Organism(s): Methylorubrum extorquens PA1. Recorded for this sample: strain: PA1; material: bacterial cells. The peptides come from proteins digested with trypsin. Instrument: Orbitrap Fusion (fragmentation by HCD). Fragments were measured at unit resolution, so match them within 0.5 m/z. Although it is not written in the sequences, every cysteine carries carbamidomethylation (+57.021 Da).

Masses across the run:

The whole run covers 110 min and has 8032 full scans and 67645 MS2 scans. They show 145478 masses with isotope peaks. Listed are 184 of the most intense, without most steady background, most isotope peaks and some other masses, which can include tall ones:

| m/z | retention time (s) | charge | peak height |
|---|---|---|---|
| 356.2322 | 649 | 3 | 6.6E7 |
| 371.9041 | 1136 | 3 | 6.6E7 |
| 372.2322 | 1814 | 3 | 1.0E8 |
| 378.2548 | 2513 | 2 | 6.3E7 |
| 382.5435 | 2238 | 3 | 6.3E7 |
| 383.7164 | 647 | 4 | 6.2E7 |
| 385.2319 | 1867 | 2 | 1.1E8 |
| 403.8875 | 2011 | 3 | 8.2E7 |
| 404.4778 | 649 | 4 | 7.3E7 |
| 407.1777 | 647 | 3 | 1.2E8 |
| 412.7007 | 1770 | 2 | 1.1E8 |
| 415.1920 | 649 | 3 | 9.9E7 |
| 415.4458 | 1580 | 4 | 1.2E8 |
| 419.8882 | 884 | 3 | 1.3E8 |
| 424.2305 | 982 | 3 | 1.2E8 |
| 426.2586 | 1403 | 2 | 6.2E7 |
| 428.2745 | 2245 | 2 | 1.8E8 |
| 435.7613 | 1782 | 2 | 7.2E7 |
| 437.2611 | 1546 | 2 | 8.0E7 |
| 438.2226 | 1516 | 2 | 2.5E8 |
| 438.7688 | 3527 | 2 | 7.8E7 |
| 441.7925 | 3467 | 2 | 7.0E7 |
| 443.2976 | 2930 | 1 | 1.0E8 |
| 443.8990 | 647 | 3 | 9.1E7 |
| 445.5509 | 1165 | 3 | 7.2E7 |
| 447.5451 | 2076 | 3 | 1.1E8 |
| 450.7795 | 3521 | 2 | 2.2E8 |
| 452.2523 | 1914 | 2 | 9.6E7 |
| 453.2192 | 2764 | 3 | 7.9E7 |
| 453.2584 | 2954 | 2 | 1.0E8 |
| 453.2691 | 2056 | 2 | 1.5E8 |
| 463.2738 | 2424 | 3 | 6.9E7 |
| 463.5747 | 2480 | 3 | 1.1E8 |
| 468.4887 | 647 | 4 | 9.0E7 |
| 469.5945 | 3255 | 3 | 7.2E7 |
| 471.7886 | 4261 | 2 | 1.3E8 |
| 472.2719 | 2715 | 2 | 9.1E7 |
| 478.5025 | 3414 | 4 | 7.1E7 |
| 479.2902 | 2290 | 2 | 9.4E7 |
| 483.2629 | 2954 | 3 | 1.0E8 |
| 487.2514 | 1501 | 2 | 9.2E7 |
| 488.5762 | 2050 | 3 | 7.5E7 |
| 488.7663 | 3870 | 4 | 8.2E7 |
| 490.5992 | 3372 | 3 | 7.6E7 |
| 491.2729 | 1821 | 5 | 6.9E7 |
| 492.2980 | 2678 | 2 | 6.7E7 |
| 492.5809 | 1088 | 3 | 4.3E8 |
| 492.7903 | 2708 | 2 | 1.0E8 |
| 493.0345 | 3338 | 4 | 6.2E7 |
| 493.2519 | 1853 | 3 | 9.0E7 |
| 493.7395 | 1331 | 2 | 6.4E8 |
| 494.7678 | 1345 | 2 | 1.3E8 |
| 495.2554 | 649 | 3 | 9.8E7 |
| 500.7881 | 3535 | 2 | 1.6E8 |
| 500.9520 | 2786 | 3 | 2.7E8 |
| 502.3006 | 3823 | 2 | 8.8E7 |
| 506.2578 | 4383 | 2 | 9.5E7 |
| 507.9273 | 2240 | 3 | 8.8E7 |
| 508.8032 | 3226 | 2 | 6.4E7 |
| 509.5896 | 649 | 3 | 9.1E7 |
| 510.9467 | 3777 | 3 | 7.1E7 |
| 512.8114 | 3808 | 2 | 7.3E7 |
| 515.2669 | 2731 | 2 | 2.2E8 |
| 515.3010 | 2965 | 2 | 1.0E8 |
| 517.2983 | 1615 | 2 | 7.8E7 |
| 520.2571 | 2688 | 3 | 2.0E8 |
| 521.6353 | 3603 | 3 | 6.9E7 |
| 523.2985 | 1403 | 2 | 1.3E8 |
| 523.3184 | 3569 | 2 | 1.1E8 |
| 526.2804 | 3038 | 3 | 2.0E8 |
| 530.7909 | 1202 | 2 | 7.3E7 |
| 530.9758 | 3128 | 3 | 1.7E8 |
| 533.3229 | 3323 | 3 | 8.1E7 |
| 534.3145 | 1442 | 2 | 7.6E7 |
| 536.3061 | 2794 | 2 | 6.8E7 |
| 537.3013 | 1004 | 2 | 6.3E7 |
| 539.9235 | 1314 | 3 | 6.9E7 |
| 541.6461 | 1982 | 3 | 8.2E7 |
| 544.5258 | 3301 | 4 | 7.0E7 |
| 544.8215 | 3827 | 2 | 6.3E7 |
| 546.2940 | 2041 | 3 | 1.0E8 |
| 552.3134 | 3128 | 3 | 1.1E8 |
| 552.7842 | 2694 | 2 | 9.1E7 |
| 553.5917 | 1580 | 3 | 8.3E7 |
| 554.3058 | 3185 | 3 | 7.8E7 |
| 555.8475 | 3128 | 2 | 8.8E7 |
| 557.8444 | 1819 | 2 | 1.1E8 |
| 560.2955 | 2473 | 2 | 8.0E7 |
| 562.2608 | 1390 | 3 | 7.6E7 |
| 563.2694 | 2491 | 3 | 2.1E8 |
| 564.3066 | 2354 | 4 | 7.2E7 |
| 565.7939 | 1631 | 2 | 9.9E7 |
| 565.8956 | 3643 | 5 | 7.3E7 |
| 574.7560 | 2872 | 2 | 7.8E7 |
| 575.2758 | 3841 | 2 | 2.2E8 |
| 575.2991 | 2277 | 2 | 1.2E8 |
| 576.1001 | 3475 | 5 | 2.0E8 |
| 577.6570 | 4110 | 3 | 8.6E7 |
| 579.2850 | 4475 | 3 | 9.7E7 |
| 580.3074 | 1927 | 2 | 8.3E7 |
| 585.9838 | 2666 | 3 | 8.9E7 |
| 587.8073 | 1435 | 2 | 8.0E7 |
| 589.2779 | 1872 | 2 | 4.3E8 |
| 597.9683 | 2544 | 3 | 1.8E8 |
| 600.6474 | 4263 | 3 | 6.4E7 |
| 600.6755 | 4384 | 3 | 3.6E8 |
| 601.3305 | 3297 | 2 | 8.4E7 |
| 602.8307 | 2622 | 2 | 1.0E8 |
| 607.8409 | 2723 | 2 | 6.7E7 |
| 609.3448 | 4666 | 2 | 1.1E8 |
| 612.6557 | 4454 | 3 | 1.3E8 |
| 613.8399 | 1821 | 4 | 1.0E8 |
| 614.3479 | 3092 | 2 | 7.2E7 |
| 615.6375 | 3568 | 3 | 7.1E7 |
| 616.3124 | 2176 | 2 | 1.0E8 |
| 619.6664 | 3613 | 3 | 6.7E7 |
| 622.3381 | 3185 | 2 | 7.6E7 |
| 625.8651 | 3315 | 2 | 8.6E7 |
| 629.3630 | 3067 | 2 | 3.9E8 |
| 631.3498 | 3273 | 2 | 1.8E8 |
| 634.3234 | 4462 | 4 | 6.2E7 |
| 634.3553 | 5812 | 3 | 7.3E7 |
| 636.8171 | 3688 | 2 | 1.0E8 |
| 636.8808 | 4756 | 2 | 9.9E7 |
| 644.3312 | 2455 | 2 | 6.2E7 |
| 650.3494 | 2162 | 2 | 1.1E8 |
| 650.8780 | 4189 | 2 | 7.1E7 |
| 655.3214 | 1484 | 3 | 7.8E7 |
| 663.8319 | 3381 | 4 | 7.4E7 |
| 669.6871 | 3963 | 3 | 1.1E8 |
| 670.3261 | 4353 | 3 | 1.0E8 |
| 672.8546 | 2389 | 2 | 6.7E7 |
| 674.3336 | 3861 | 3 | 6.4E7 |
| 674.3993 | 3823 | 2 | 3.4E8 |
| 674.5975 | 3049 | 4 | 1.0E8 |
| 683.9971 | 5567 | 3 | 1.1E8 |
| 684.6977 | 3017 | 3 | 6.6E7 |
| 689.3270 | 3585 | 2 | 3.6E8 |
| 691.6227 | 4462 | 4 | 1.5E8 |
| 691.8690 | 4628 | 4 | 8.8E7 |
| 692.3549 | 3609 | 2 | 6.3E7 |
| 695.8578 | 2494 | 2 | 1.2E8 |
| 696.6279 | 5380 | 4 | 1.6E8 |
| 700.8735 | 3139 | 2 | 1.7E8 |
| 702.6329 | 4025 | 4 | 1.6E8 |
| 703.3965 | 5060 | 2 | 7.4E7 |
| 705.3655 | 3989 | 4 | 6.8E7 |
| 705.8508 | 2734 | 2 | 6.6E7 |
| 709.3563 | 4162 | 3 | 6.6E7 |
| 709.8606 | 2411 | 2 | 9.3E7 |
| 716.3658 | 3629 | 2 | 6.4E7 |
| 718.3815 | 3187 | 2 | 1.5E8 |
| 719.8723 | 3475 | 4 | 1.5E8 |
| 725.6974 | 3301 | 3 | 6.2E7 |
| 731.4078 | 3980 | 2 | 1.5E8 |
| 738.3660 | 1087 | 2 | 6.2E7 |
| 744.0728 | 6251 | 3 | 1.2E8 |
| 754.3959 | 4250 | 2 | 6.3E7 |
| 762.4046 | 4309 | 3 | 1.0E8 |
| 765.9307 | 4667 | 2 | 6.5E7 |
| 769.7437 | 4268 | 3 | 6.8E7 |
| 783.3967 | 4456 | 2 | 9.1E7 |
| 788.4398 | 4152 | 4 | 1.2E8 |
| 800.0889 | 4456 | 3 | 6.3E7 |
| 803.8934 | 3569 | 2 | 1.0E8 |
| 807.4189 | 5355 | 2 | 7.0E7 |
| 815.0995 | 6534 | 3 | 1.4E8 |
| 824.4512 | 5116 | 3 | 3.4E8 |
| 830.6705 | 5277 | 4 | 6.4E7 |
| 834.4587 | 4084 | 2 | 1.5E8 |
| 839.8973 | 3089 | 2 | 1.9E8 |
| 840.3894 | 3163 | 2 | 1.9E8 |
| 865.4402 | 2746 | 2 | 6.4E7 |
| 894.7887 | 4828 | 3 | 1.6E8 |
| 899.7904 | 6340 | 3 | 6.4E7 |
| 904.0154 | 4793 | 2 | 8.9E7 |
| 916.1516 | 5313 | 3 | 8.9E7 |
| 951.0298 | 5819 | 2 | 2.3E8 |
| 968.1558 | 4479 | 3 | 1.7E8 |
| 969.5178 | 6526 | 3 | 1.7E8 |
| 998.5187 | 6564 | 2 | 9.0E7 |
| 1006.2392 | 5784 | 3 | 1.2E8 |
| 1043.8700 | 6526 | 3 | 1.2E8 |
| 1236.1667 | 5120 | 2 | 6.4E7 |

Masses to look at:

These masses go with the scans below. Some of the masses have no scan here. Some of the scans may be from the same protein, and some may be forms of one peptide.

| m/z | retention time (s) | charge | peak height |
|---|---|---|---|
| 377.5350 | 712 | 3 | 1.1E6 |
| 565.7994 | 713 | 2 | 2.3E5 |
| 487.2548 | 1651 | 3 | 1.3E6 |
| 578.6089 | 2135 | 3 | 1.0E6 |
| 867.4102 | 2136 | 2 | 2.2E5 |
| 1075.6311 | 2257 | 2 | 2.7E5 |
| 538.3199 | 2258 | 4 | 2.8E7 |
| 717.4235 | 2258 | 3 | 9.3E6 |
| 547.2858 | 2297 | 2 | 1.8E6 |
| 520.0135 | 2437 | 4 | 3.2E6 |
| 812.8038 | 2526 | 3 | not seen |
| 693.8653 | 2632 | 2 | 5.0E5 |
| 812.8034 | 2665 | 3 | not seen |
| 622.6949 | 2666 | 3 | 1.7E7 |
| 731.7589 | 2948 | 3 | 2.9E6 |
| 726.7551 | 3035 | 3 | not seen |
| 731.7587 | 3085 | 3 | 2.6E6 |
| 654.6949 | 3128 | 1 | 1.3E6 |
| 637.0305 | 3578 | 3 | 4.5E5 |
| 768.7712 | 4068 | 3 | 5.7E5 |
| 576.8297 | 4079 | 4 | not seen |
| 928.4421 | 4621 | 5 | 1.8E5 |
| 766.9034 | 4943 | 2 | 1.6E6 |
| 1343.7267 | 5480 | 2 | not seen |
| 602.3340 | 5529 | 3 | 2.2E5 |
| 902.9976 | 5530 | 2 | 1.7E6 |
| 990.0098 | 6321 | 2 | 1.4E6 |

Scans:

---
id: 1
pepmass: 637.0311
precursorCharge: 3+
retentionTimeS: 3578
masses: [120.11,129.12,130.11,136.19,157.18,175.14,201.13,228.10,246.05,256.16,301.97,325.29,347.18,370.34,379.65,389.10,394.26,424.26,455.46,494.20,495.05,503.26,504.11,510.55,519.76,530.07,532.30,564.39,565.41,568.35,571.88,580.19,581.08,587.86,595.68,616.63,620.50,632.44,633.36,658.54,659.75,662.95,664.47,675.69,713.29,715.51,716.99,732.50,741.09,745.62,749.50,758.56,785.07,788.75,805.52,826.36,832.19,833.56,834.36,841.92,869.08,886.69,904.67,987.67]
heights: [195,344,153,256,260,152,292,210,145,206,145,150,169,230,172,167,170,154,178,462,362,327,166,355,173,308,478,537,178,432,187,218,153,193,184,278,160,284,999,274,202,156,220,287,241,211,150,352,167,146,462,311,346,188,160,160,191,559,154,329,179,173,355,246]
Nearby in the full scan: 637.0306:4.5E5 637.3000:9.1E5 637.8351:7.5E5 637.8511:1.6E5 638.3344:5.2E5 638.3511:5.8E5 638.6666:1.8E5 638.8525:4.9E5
Peaks accounted for: y1-H2O at 129.12; y2 at 246.05; y3 at 347.18; y10^2 or b10^2 at 503.26; b11-H2O^2 at 530.07; y5 at 532.30; b5 at 564.39; b5 isotope at 565.41; y6 at 633.36; y7-NH3 at 715.51; y7 at 732.50; b8 at 805.52; y8 at 833.56; y8 isotope at 834.36; y9 or b9 at 904.67; b10-H2O or y10-H2O at 987.67
Top candidate: [Carbamyl]-KPVPVPSGVTATVTGQTVK
Estimated confidence: 0.15
Competing matches: K[Carbamyl]PVPVPSGVTATVTGQTVK 0.15
The peaks do not settle the modification site.

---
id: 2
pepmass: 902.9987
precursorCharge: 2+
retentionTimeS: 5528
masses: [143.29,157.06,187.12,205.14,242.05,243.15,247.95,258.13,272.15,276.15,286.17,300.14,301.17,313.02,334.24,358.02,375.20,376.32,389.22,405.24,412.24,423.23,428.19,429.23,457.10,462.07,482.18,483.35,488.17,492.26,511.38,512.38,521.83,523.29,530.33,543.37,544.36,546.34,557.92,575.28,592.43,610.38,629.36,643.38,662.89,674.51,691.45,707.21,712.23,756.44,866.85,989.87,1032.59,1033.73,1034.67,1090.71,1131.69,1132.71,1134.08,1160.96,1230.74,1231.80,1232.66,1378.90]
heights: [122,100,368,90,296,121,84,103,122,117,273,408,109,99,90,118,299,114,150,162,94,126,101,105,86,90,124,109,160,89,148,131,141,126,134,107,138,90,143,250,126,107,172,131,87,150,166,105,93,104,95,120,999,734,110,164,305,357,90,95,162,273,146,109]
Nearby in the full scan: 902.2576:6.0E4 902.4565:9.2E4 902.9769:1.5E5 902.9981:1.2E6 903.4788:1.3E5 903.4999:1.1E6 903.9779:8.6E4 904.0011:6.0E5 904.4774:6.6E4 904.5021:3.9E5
Peaks accounted for: b2 at 187.12; a3 at 272.15; y2-H2O at 276.15; b3 at 300.14; y3-H2O at 405.24; y3 at 423.23; b4 at 428.19; b5 at 575.28; b6 at 674.51; b7-NH3 at 756.44; y9 at 1032.59; y9 isotope at 1033.73; y10 at 1131.69; y11 at 1230.74
Top candidate: GELQFVVPSQVVVEFK
Estimated confidence: 0.98
Competing matches: none found

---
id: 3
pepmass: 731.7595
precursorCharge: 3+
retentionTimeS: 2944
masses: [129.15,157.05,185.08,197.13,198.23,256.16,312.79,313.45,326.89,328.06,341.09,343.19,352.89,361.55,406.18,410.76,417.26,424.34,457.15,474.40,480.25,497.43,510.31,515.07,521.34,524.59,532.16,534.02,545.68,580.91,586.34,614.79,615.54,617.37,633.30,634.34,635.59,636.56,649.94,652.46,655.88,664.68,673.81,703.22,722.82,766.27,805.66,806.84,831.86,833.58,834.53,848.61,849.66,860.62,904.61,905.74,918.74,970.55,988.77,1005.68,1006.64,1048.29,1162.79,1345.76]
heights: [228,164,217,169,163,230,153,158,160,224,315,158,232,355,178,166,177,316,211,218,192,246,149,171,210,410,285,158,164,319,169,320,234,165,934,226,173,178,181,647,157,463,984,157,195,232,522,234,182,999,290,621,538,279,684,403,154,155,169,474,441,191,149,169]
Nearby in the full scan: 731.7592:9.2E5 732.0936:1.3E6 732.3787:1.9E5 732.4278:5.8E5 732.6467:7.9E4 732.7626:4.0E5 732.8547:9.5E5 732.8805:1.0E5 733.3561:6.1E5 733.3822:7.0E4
Peaks accounted for: -
Top candidate: unassigned

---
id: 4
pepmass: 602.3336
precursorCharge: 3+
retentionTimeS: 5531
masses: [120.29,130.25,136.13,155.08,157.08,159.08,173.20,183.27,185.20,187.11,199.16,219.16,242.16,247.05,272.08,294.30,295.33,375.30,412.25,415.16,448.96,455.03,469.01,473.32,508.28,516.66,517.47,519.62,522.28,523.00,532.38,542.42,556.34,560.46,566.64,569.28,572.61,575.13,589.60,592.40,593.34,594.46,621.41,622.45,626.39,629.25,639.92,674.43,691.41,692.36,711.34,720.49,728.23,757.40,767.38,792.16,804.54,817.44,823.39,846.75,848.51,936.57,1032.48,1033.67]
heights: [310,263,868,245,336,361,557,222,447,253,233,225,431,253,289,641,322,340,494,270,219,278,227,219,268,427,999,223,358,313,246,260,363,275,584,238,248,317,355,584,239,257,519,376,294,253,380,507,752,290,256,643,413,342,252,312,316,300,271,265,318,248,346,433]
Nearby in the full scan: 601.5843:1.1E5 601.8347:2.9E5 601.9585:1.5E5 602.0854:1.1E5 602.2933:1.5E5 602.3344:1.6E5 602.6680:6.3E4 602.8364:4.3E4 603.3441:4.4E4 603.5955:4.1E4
Same neutral mass as scan 2, in a different charge state and at about the same time. Recurring here: scan 2's b2, b6 and y9.
Peaks accounted for: immonium F at 120.29; a2 at 159.08; b2 at 187.11; y2 at 294.30; y9^2 at 516.66; y4 at 522.28; y10^2 at 566.64; y5 at 621.41; b6 at 674.43; y6 at 720.49; y7 at 848.51; y9 at 1032.48
Top candidate: GELQFVVPSQVVVEFK
Estimated confidence: 0.99
Competing matches: none found

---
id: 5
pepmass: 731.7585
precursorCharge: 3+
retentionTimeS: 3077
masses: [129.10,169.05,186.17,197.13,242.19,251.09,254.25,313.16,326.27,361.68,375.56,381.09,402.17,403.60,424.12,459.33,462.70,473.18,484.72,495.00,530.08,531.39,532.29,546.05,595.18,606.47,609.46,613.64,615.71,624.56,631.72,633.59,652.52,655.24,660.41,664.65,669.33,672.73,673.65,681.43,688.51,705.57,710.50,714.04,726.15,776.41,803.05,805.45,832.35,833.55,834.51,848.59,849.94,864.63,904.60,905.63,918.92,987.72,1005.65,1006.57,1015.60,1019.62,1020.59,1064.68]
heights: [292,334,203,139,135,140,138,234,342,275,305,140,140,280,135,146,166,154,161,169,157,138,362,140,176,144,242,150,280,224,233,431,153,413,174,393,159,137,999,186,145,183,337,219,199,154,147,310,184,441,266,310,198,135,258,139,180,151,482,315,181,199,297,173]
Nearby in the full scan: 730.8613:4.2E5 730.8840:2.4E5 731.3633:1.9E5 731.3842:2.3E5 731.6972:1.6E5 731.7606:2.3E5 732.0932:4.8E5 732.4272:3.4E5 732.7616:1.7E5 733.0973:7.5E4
Peaks accounted for: b7^2 at 375.56; y5 at 532.29; b12^2 at 595.18; y6 at 633.59; b6 at 652.52; y14^2 at 673.65; parent-H2O^3 at 726.15; y8 at 833.55; y8 isotope at 834.51; b8 at 848.59; y9 at 904.60; y9 isotope at 905.63; y10 at 1005.65; y10 isotope at 1006.57
Top candidate: [Carbamyl]-VGKKPVPVPSGVTATVTGQTVK
Estimated confidence: 0.25
Competing matches: VGK[Carbamyl]KPVPVPSGVTATVTGQTVK 0.10; VGKK[Carbamyl]PVPVPSGVTATVTGQTVK 0.05
The peaks do not settle the modification site.

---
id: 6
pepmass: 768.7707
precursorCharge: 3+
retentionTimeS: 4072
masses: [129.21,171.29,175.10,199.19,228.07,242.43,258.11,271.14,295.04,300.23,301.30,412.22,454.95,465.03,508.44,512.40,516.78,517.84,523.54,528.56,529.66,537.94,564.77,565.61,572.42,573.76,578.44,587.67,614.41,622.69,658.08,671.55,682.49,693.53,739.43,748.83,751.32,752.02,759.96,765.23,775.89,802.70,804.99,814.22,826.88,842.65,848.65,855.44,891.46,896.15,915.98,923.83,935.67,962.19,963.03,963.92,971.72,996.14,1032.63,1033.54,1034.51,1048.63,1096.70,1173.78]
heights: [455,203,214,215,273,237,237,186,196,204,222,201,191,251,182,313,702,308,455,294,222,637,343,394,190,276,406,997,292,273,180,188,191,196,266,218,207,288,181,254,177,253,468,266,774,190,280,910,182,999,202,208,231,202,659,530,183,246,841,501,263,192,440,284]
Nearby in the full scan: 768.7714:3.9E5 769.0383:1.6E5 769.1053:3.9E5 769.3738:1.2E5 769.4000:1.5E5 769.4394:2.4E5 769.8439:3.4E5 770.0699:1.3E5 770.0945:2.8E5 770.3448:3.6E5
Relative to scan 4, this peptide measures about 499.31 Da heavier. Recurring here: scan 4's y7, y9 and y9^2. Shifted by that mass: scan 4's b6 to 1173.78 (b11 here).
Peaks accounted for: y1-H2O at 129.21; b2 at 228.07; y9^2 at 516.78; b10^2 at 537.94; b11-H2O^2 at 578.44; b11^2 at 587.67; y19^3 at 693.53; b16^2 at 842.65; y7 at 848.65; y8 at 935.67; y9 at 1032.63; y9 isotope at 1033.54; b11 at 1173.78
Top candidate: VKGSKGELQFVVPSQVVVEFK
Estimated confidence: 0.90
Competing matches: none found

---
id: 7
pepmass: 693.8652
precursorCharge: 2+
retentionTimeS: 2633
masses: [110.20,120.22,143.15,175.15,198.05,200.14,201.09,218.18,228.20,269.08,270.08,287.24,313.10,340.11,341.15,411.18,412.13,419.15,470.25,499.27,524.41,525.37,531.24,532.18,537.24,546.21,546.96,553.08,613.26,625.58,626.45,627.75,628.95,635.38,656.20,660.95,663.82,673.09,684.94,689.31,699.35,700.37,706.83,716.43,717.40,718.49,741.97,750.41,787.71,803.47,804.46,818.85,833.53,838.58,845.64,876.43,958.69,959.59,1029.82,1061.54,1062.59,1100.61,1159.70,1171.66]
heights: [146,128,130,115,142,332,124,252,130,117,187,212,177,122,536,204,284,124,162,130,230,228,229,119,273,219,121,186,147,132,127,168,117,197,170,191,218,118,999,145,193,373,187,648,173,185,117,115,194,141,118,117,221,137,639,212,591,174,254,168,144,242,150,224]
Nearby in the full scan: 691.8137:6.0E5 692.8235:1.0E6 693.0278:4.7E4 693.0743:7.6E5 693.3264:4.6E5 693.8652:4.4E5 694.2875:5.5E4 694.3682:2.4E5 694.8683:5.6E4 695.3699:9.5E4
Peaks accounted for: b2-H2O at 198.05; y2-H2O at 200.14; y2 at 218.18; b3-H2O at 269.08; b3-NH3 at 270.08; b3 at 287.24; b4-H2O at 340.11; b4-NH3 at 341.15; b5-H2O at 411.18; b5-NH3 at 412.13; b6-H2O at 524.41; y5 at 531.24; parent-H2O^2 at 684.94; y7 at 716.43; y7 isotope at 717.40; b9-H2O at 838.58; y8 at 845.64; y9 at 958.69; y9 isotope at 959.59; y11 at 1100.61; y12 at 1171.66
Top candidate: QSAAALEGQLAEAK
Estimated confidence: 0.99
Competing matches: none found

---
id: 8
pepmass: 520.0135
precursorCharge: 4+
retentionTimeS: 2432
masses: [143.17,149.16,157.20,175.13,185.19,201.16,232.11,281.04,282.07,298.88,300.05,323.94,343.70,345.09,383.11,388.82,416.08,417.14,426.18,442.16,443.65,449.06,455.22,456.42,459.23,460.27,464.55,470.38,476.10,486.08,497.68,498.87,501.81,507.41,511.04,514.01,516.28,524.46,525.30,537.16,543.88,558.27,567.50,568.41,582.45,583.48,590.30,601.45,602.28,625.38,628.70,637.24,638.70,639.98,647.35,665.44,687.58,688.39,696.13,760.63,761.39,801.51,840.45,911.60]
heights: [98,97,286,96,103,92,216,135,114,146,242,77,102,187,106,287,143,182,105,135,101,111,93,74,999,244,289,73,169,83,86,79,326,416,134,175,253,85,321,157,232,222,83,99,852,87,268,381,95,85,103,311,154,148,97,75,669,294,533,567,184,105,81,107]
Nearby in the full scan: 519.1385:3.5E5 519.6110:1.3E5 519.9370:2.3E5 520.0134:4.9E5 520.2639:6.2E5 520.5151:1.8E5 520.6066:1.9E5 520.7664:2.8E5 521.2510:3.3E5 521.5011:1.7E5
Peaks accounted for: -
Top candidate: unknown

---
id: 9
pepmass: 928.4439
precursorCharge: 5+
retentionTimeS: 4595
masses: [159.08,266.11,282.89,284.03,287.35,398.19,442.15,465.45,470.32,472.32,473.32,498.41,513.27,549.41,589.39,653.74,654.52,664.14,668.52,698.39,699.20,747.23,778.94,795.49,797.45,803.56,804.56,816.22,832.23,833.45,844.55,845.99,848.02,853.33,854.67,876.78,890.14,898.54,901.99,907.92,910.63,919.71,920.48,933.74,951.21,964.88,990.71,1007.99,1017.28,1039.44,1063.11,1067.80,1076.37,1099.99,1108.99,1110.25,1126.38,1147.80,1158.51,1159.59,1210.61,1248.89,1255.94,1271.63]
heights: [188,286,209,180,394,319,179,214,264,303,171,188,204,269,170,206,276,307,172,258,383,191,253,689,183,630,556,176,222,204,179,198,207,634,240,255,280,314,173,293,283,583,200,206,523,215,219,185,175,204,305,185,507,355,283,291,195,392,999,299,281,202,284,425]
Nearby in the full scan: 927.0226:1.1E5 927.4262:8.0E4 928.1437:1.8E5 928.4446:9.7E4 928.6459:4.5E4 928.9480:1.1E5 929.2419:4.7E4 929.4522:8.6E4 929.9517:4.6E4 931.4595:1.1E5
Peaks accounted for: -
Top candidate: unassigned

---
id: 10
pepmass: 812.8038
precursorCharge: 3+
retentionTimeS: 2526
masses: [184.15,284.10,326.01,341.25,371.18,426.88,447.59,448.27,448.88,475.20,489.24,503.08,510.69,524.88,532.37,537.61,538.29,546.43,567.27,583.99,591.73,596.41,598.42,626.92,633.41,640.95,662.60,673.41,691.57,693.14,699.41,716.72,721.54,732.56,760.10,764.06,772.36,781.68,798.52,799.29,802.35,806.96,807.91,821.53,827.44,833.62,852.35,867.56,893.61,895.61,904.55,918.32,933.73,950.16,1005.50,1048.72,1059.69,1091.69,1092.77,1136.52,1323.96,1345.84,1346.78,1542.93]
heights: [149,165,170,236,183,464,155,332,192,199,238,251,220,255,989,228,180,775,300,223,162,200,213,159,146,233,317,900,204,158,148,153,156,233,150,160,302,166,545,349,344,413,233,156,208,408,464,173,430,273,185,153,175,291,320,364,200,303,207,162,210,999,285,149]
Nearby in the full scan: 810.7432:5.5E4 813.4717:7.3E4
Peaks accounted for: -
Top candidate: unassigned

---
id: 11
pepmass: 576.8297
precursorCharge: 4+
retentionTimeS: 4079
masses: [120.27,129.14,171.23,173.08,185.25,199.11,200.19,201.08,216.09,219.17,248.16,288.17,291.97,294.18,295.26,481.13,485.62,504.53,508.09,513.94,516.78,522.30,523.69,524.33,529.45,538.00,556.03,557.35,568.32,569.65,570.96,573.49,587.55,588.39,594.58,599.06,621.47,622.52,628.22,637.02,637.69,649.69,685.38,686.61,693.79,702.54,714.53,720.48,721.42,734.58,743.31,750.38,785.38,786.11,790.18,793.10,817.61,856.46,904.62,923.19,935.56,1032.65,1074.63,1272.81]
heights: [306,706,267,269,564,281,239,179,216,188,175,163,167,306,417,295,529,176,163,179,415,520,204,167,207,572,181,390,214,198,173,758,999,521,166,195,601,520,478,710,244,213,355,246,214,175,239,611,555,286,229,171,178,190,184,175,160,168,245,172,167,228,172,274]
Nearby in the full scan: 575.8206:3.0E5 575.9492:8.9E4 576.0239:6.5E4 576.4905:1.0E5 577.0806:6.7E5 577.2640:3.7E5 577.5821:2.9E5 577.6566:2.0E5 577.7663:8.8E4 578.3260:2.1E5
The same neutral mass as scan 6, at another charge and at about the same time. Shared peaks include scan 6's b10^2, b11^2, y8, y9 and y9^2.
Peaks accounted for: immonium F at 120.27; y1-H2O at 129.14; y2 at 294.18; y9^2 at 516.78; y4 at 522.30; b10^2 at 538.00; b6 at 557.35; b11^2 at 587.55; y5 at 621.47; b18^3 or b12-H2O^2 at 628.22; b12^2 at 637.02; b13^2 at 685.38; y6-H2O at 702.54; y6 at 720.48; b15^2 at 793.10; y8 at 935.56; y9 at 1032.65; b10 at 1074.63; b12 at 1272.81
Top candidate: VKGSKGELQFVVPSQVVVEFK
Estimated confidence: 0.99
Competing matches: none found

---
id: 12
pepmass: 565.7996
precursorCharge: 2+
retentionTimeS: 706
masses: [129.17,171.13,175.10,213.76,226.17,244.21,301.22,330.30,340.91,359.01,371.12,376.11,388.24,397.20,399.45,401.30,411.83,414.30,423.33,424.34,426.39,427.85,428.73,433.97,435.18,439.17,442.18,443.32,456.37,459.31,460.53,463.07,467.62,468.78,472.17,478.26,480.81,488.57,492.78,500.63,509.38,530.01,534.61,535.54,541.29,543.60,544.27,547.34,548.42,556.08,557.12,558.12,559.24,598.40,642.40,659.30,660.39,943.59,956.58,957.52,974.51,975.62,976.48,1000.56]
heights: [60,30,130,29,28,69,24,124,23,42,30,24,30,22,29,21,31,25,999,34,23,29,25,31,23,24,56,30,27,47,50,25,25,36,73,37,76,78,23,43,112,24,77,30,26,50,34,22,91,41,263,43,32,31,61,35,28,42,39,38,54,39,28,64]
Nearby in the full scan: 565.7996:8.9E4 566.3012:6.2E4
Peaks accounted for: b2 at 171.13; y1 at 175.10; y6^2 at 330.30; y3 at 388.24; y8^2 at 423.33; y4 at 459.31; b5 at 472.17; y10^2 at 509.38; y5-NH3 at 541.29; parent-H2O^2 at 557.12; y6-NH3 at 642.40; y6 at 659.30; b10 at 956.58; y10-NH3 at 1000.56
Top candidate: IGDGETVAGRR
Estimated confidence: 0.99
Competing matches: none found

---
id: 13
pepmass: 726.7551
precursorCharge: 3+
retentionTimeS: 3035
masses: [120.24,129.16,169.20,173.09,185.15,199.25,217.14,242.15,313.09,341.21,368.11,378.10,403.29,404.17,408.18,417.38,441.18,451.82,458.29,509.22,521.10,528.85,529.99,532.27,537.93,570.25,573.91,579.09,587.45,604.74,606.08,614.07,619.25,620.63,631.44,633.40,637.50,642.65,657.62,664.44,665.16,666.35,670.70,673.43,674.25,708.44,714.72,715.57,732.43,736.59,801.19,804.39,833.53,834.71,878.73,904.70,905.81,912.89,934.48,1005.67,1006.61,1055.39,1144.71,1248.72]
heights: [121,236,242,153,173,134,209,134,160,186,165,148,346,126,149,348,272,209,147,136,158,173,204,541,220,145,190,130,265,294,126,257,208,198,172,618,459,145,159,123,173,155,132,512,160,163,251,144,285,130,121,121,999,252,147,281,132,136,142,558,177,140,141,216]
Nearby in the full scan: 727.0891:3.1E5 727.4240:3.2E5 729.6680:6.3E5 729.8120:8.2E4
Peaks accounted for: y1-H2O at 129.16; b2 at 185.15; b3 at 313.09; b7^2 at 368.11; b8^2 or y8^2 at 417.38; b4 at 441.18; y4-NH3 at 458.29; y5 at 532.27; b11^2 at 537.93; b12^2 at 587.45; y6 at 633.40; b6 at 637.50; b14-H2O^2 or y14-H2O^2 at 664.44; y14^2 or b14^2 at 673.43; y7 at 732.43; y8 or b8 at 833.53; y9 at 904.70; y9 isotope at 905.81; y10 at 1005.67; y10 isotope at 1006.61; y13 at 1248.72
Top candidate: [Formyl]-VGKKPVPVPSGVTATVTGQTVK
Estimated confidence: 0.90
Competing matches: none found

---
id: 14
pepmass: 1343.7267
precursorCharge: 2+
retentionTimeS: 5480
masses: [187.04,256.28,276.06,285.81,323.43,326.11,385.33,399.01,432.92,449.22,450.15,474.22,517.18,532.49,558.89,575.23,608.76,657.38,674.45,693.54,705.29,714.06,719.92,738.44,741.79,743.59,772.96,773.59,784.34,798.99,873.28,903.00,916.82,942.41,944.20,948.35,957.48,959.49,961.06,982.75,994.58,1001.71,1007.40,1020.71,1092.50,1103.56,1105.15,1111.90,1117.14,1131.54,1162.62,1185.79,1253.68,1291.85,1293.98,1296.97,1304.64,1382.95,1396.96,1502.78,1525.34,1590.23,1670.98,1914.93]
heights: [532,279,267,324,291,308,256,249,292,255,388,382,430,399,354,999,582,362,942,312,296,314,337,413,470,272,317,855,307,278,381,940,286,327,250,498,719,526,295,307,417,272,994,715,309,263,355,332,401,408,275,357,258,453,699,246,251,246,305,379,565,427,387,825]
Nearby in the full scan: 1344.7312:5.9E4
Against scan 2, the neutral mass is about 881.46 Da heavier. Recurring here: scan 2's b2, b5 and b6. Shifted by that mass: scan 2's y3 to 1304.64 (y12 here).
Peaks accounted for: b2 at 187.04; b5 at 575.23; y6 at 657.38; b6 at 674.45; b9 at 957.48; y12 at 1304.64; y14 at 1502.78
Top candidate: GELQFVVPSQVVVEFKDGAVSVQPK
Estimated confidence: 0.90
Competing matches: none found

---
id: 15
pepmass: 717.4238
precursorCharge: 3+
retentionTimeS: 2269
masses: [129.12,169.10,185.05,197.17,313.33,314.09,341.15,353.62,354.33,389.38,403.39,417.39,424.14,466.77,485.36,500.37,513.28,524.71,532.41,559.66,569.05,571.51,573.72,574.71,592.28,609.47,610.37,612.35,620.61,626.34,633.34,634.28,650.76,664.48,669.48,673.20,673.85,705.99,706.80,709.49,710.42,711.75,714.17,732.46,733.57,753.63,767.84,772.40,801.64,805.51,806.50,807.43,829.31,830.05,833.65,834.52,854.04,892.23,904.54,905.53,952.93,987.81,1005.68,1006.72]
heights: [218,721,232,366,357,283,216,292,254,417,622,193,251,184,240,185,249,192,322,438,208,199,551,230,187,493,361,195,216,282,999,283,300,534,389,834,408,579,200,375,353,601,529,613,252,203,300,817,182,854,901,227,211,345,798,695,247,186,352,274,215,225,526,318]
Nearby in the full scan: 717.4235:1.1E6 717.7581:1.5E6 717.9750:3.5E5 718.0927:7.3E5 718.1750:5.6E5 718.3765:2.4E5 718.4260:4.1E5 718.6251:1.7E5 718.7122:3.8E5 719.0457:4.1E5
Compared with scan 13, this peptide measures about 27.99 Da lighter. The peaks in common include that scan's y5, y6, y7, y9 and y10. Shifted by that mass, divided by the ion's charge: scan 13's b6 to 609.47, b12^2 to 573.72.
Peaks accounted for: a2 or y1-H2O at 129.12; b8^2 at 403.39; y8^2 at 417.39; y5 at 532.41; b18^3 at 559.66; b12^2 at 573.72; b6 at 609.47; y6 at 633.34; y6 isotope at 634.28; y14^2 at 673.85; parent-H2O^3 at 711.75; y7 at 732.46; y7 isotope at 733.57; b8 at 805.51; y8 at 833.65; y9 at 904.54; b20^2 at 952.93; y10 at 1005.68; y10 isotope at 1006.72
Top candidate: VGKKPVPVPSGVTATVTGQTVK
Estimated confidence: 0.90
Competing matches: none found

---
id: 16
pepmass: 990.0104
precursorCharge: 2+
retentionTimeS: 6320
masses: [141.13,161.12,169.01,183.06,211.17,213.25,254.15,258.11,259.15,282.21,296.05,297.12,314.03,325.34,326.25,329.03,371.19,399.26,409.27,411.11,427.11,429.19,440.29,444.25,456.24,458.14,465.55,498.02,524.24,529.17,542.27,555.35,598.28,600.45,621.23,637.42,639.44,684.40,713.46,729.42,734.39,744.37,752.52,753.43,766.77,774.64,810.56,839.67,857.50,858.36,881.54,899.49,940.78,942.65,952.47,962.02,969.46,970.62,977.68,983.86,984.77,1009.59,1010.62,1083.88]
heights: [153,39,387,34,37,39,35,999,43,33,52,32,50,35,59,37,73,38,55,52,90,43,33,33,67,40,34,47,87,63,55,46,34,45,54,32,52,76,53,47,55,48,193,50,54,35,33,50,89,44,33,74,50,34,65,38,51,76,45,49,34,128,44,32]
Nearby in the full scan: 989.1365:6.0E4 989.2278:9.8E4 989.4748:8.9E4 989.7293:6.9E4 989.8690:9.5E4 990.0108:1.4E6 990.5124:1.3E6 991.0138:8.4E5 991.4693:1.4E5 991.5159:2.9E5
Peaks accounted for: y2 at 161.12; y3 at 258.11; y4 at 371.19; b5 at 456.24; y7 at 684.40; b7 at 713.46; b9-H2O at 881.54; b9 at 899.49; b10-H2O at 952.47; b10 at 970.62; y10 at 1009.59; y10 isotope at 1010.62
Top candidate: ALISAWAEGAPIDPDTLPAA
Estimated confidence: 0.90
Competing matches: none found

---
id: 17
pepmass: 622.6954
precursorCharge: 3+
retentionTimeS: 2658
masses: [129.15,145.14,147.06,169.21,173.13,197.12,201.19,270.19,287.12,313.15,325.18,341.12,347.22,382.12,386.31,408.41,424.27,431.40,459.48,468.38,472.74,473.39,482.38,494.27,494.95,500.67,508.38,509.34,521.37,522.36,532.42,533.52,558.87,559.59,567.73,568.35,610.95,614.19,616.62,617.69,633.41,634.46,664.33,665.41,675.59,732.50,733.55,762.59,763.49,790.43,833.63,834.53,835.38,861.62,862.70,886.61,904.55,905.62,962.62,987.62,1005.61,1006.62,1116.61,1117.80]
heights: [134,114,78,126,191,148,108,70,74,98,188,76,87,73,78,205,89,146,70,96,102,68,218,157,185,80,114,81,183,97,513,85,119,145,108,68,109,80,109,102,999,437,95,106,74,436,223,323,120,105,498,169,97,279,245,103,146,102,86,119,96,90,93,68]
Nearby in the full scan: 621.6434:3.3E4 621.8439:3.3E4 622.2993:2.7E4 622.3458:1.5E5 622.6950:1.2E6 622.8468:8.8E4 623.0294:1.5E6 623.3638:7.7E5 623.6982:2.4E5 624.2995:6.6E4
Against scan 15, this peptide measures about 284.19 Da lighter. The peaks in common include scan 15's y5, y6, y7, y8, y9 and y10. Shifted by that mass, divided by the ion's charge: scan 15's b6 to 325.18 (b3 here), b8 to 521.37 (b5 here), b12^2 to 431.40 (b9^2 here).
Peaks accounted for: y1-H2O at 129.15; y1 at 147.06; b3 at 325.18; y3 at 347.22; b9^2 at 431.40; b11-H2O^2 at 508.38; b5 at 521.37; y5 at 532.42; y5 isotope at 533.52; b12-H2O^2 at 558.87; y6 at 633.41; y6 isotope at 634.46; y7 at 732.50; y7 isotope at 733.55; b8 at 762.59; b8 isotope at 763.49; y8 at 833.63; y8 isotope at 834.53; b9 at 861.62; y9-H2O at 886.61; y9 at 904.55; y9 isotope at 905.62; b10 at 962.62; y10-H2O at 987.62; y10 at 1005.61
Top candidate: KPVPVPSGVTATVTGQTVK
Estimated confidence: 0.99
Competing matches: none found

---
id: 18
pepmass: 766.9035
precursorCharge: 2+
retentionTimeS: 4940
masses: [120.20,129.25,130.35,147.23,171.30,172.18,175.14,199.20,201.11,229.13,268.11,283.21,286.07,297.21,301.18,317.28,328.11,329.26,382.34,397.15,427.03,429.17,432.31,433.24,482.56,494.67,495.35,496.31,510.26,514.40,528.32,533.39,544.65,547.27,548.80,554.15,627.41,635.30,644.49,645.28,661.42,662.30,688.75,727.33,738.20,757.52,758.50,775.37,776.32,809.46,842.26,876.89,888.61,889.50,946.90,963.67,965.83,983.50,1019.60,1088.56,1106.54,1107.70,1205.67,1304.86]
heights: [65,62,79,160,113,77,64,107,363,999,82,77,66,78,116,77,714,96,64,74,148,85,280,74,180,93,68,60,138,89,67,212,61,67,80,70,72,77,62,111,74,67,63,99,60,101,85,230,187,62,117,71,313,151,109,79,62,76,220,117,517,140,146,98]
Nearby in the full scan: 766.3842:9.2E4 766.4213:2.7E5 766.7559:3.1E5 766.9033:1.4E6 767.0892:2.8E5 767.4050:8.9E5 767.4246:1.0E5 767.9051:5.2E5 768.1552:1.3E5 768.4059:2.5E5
Peaks accounted for: y1 at 147.23; a2 at 201.11; b2 at 229.13; b3 at 328.11; y9-H2O at 1088.56; y9 at 1106.54; y9 isotope at 1107.70; y10 at 1205.67; y11 at 1304.86
Top candidate: NNVVNTMRLWSAK
Estimated confidence: 0.60
Competing matches: none found

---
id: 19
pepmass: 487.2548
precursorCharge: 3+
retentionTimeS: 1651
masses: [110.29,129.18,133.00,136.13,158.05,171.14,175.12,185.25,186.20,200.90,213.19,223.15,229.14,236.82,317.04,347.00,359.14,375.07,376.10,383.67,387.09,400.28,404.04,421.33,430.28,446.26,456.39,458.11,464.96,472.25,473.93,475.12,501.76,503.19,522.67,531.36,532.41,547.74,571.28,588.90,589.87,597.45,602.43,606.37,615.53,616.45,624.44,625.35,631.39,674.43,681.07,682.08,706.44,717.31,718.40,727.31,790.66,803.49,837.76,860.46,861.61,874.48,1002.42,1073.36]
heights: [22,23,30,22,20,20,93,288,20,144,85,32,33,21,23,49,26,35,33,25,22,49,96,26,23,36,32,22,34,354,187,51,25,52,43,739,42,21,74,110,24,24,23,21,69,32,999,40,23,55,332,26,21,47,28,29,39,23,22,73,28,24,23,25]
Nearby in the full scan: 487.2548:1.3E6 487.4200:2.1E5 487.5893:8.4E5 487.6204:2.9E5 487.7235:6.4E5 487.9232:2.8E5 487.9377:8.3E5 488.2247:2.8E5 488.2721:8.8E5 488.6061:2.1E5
Peaks accounted for: -
Top candidate: unidentified

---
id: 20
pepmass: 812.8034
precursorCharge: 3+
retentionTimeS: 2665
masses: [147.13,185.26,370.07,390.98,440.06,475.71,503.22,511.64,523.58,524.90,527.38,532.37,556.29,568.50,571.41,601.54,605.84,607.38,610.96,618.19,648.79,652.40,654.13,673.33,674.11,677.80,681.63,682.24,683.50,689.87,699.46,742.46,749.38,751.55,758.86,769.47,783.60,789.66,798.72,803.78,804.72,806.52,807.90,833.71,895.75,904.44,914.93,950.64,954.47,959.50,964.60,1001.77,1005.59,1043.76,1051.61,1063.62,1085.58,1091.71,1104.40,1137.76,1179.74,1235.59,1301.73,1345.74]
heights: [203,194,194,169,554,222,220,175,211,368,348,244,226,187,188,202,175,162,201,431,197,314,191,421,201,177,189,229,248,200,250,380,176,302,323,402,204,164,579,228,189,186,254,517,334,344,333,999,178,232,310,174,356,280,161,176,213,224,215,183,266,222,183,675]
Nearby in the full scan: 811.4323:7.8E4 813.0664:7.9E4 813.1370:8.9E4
Peaks accounted for: -
Top candidate: none found

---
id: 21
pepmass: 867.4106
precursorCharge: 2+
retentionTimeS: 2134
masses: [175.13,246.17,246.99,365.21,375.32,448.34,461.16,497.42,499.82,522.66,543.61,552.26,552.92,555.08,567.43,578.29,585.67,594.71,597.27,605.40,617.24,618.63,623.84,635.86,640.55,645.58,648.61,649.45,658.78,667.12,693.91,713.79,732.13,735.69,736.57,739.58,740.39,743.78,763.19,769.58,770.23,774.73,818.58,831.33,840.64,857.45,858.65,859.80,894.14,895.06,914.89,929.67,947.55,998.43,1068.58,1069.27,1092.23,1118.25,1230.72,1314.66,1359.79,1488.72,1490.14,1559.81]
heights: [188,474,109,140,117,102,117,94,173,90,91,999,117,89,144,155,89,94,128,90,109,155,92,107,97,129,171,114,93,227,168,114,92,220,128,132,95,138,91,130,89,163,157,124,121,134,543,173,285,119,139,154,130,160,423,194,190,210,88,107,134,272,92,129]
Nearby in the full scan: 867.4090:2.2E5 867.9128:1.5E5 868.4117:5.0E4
Peaks accounted for: y1 or a2 at 175.13; y2 or a3 at 246.17; y3 at 375.32; y9^2 at 552.26; y7 at 818.58; parent-H2O^2 at 858.65; y8 at 947.55; b9-NH3 at 998.43; b11 at 1230.72; y11-NH3 at 1314.66; b12 at 1359.79; b13 at 1488.72; b14 at 1559.81
Top candidate: MAAELDREVSQEEAR
Estimated confidence: 0.99
Competing matches: none found

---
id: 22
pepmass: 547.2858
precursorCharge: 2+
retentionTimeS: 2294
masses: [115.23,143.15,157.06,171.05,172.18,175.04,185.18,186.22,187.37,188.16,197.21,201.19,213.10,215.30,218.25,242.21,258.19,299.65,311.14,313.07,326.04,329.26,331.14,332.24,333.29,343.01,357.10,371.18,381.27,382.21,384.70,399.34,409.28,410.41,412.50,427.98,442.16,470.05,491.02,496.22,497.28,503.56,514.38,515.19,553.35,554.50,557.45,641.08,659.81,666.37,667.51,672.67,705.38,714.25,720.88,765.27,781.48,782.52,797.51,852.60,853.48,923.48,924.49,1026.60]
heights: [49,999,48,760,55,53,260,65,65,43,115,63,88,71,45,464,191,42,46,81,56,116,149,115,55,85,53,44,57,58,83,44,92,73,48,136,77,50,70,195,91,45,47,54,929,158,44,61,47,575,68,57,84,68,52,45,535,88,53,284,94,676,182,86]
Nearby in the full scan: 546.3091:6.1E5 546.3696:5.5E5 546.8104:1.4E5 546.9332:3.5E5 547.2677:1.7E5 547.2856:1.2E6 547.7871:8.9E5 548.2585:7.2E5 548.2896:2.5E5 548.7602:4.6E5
Peaks accounted for: a2 at 143.15; y1-H2O at 157.06; b2 at 171.05; y1 at 175.04; b3 at 242.21; b4 at 313.07; y3 at 409.28; y4 at 496.22; y5 at 553.35; y5 isotope at 554.50; y6 at 666.37; y7 at 781.48; y7 isotope at 782.52; y8 at 852.60; y8 isotope at 853.48; y9 at 923.48; y9 isotope at 924.49
Top candidate: AVAADLGSAYR
Estimated confidence: 0.99
Competing matches: none found

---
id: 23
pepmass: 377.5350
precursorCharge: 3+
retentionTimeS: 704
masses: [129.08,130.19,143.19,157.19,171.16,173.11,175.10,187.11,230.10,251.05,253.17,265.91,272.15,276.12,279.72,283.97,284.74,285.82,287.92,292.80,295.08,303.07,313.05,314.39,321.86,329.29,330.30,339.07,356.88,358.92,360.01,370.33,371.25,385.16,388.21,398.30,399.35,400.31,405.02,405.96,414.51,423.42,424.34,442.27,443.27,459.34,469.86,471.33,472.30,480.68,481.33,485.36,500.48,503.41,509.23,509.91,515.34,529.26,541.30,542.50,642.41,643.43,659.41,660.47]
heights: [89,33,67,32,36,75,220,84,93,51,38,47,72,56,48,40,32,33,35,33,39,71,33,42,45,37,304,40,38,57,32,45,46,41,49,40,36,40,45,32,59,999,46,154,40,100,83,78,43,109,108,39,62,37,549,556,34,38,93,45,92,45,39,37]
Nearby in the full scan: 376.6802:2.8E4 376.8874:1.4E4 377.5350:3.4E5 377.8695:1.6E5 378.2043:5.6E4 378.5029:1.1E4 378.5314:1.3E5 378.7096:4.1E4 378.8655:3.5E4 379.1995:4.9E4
The same neutral mass as scan 12, in a different charge state and at about the same time. Shared peaks include that scan's b2, y1, y3, y4, y6, y6^2, y8^2 and y10^2.
Peaks accounted for: b2 at 171.16; y1 at 175.10; y5^3 at 187.11; y4^2 at 230.10; y6^2 at 330.30; y3 at 388.21; y8^2 at 423.42; y4-NH3 at 442.27; y4-NH3 isotope at 443.27; y4 at 459.34; b10-H2O^2 at 469.86; y9^2 at 480.68; y10^2 at 509.23; y5-NH3 at 541.30; y6-NH3 at 642.41; y6-NH3 isotope at 643.43; y6 at 659.41
Top candidate: IGDGETVAGRR
Estimated confidence: 0.99
Competing matches: none found

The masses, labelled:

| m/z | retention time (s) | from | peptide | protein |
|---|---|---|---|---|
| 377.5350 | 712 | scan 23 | IGDGETVAGRR | otsB |
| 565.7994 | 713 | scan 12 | IGDGETVAGRR | otsB |
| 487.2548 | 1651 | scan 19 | not assigned | - |
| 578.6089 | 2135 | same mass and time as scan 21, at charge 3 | MAAELDREVSQEEAR | fliJ |
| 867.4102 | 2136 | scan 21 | MAAELDREVSQEEAR | fliJ |
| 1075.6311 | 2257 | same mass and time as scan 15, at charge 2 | VGKKPVPVPSGVTATVTGQTVK | rplF |
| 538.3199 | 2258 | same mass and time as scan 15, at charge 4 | VGKKPVPVPSGVTATVTGQTVK | rplF |
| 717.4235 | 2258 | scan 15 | VGKKPVPVPSGVTATVTGQTVK | rplF |
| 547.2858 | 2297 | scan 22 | AVAADLGSAYR | otsB |
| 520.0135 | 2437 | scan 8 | not assigned | - |
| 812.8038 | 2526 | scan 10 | not assigned | - |
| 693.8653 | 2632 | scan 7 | QSAAALEGQLAEAK | fliJ |
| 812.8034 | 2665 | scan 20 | not assigned | - |
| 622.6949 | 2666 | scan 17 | KPVPVPSGVTATVTGQTVK | rplF |
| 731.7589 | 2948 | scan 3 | not assigned | - |
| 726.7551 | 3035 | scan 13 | [Formyl]-VGKKPVPVPSGVTATVTGQTVK | rplF |
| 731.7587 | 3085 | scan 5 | [Carbamyl]-VGKKPVPVPSGVTATVTGQTVK (only a guess) | rplF, if the peptide is right |
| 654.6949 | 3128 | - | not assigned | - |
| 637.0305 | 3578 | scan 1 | [Carbamyl]-KPVPVPSGVTATVTGQTVK (only a guess) | rplF, if the peptide is right |
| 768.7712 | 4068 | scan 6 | VKGSKGELQFVVPSQVVVEFK | rplF |
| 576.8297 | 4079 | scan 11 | VKGSKGELQFVVPSQVVVEFK | rplF |
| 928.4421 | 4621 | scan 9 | not assigned | - |
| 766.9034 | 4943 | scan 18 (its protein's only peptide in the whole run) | NNVVNTMRLWSAK (uncertain) | PYGM of Oryctolagus cuniculus, a contaminant, if the peptide is right (rests on one peptide) |
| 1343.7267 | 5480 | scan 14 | GELQFVVPSQVVVEFKDGAVSVQPK | rplF |
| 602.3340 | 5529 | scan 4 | GELQFVVPSQVVVEFK | rplF |
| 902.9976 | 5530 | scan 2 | GELQFVVPSQVVVEFK | rplF |
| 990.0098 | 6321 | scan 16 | ALISAWAEGAPIDPDTLPAA | otsB |

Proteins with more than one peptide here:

- Scans 2, 4, 6, 11, 13, 14, 15 and 17: 5 peptides of Large ribosomal subunit protein uL6 (rplF, A9W4S5, Methylorubrum extorquens). These scans cover residues 4-55 of its 177 residues. Scans 1 and 5 may belong here too.
- Scans 7 and 21: 2 peptides of Flagellar FliJ protein (fliJ, A0A1S1P7F6, Methylorubrum extorquens). These scans cover residues 35-49 and 76-89 of its 134 residues.
- Scans 12, 16, 22 and 23: 3 peptides of Trehalose 6-phosphate phosphatase (otsB, A0AAX3WDP8, Methylorubrum extorquens). These scans cover residues 142-152, 213-223 and 232-251 of its 251 residues.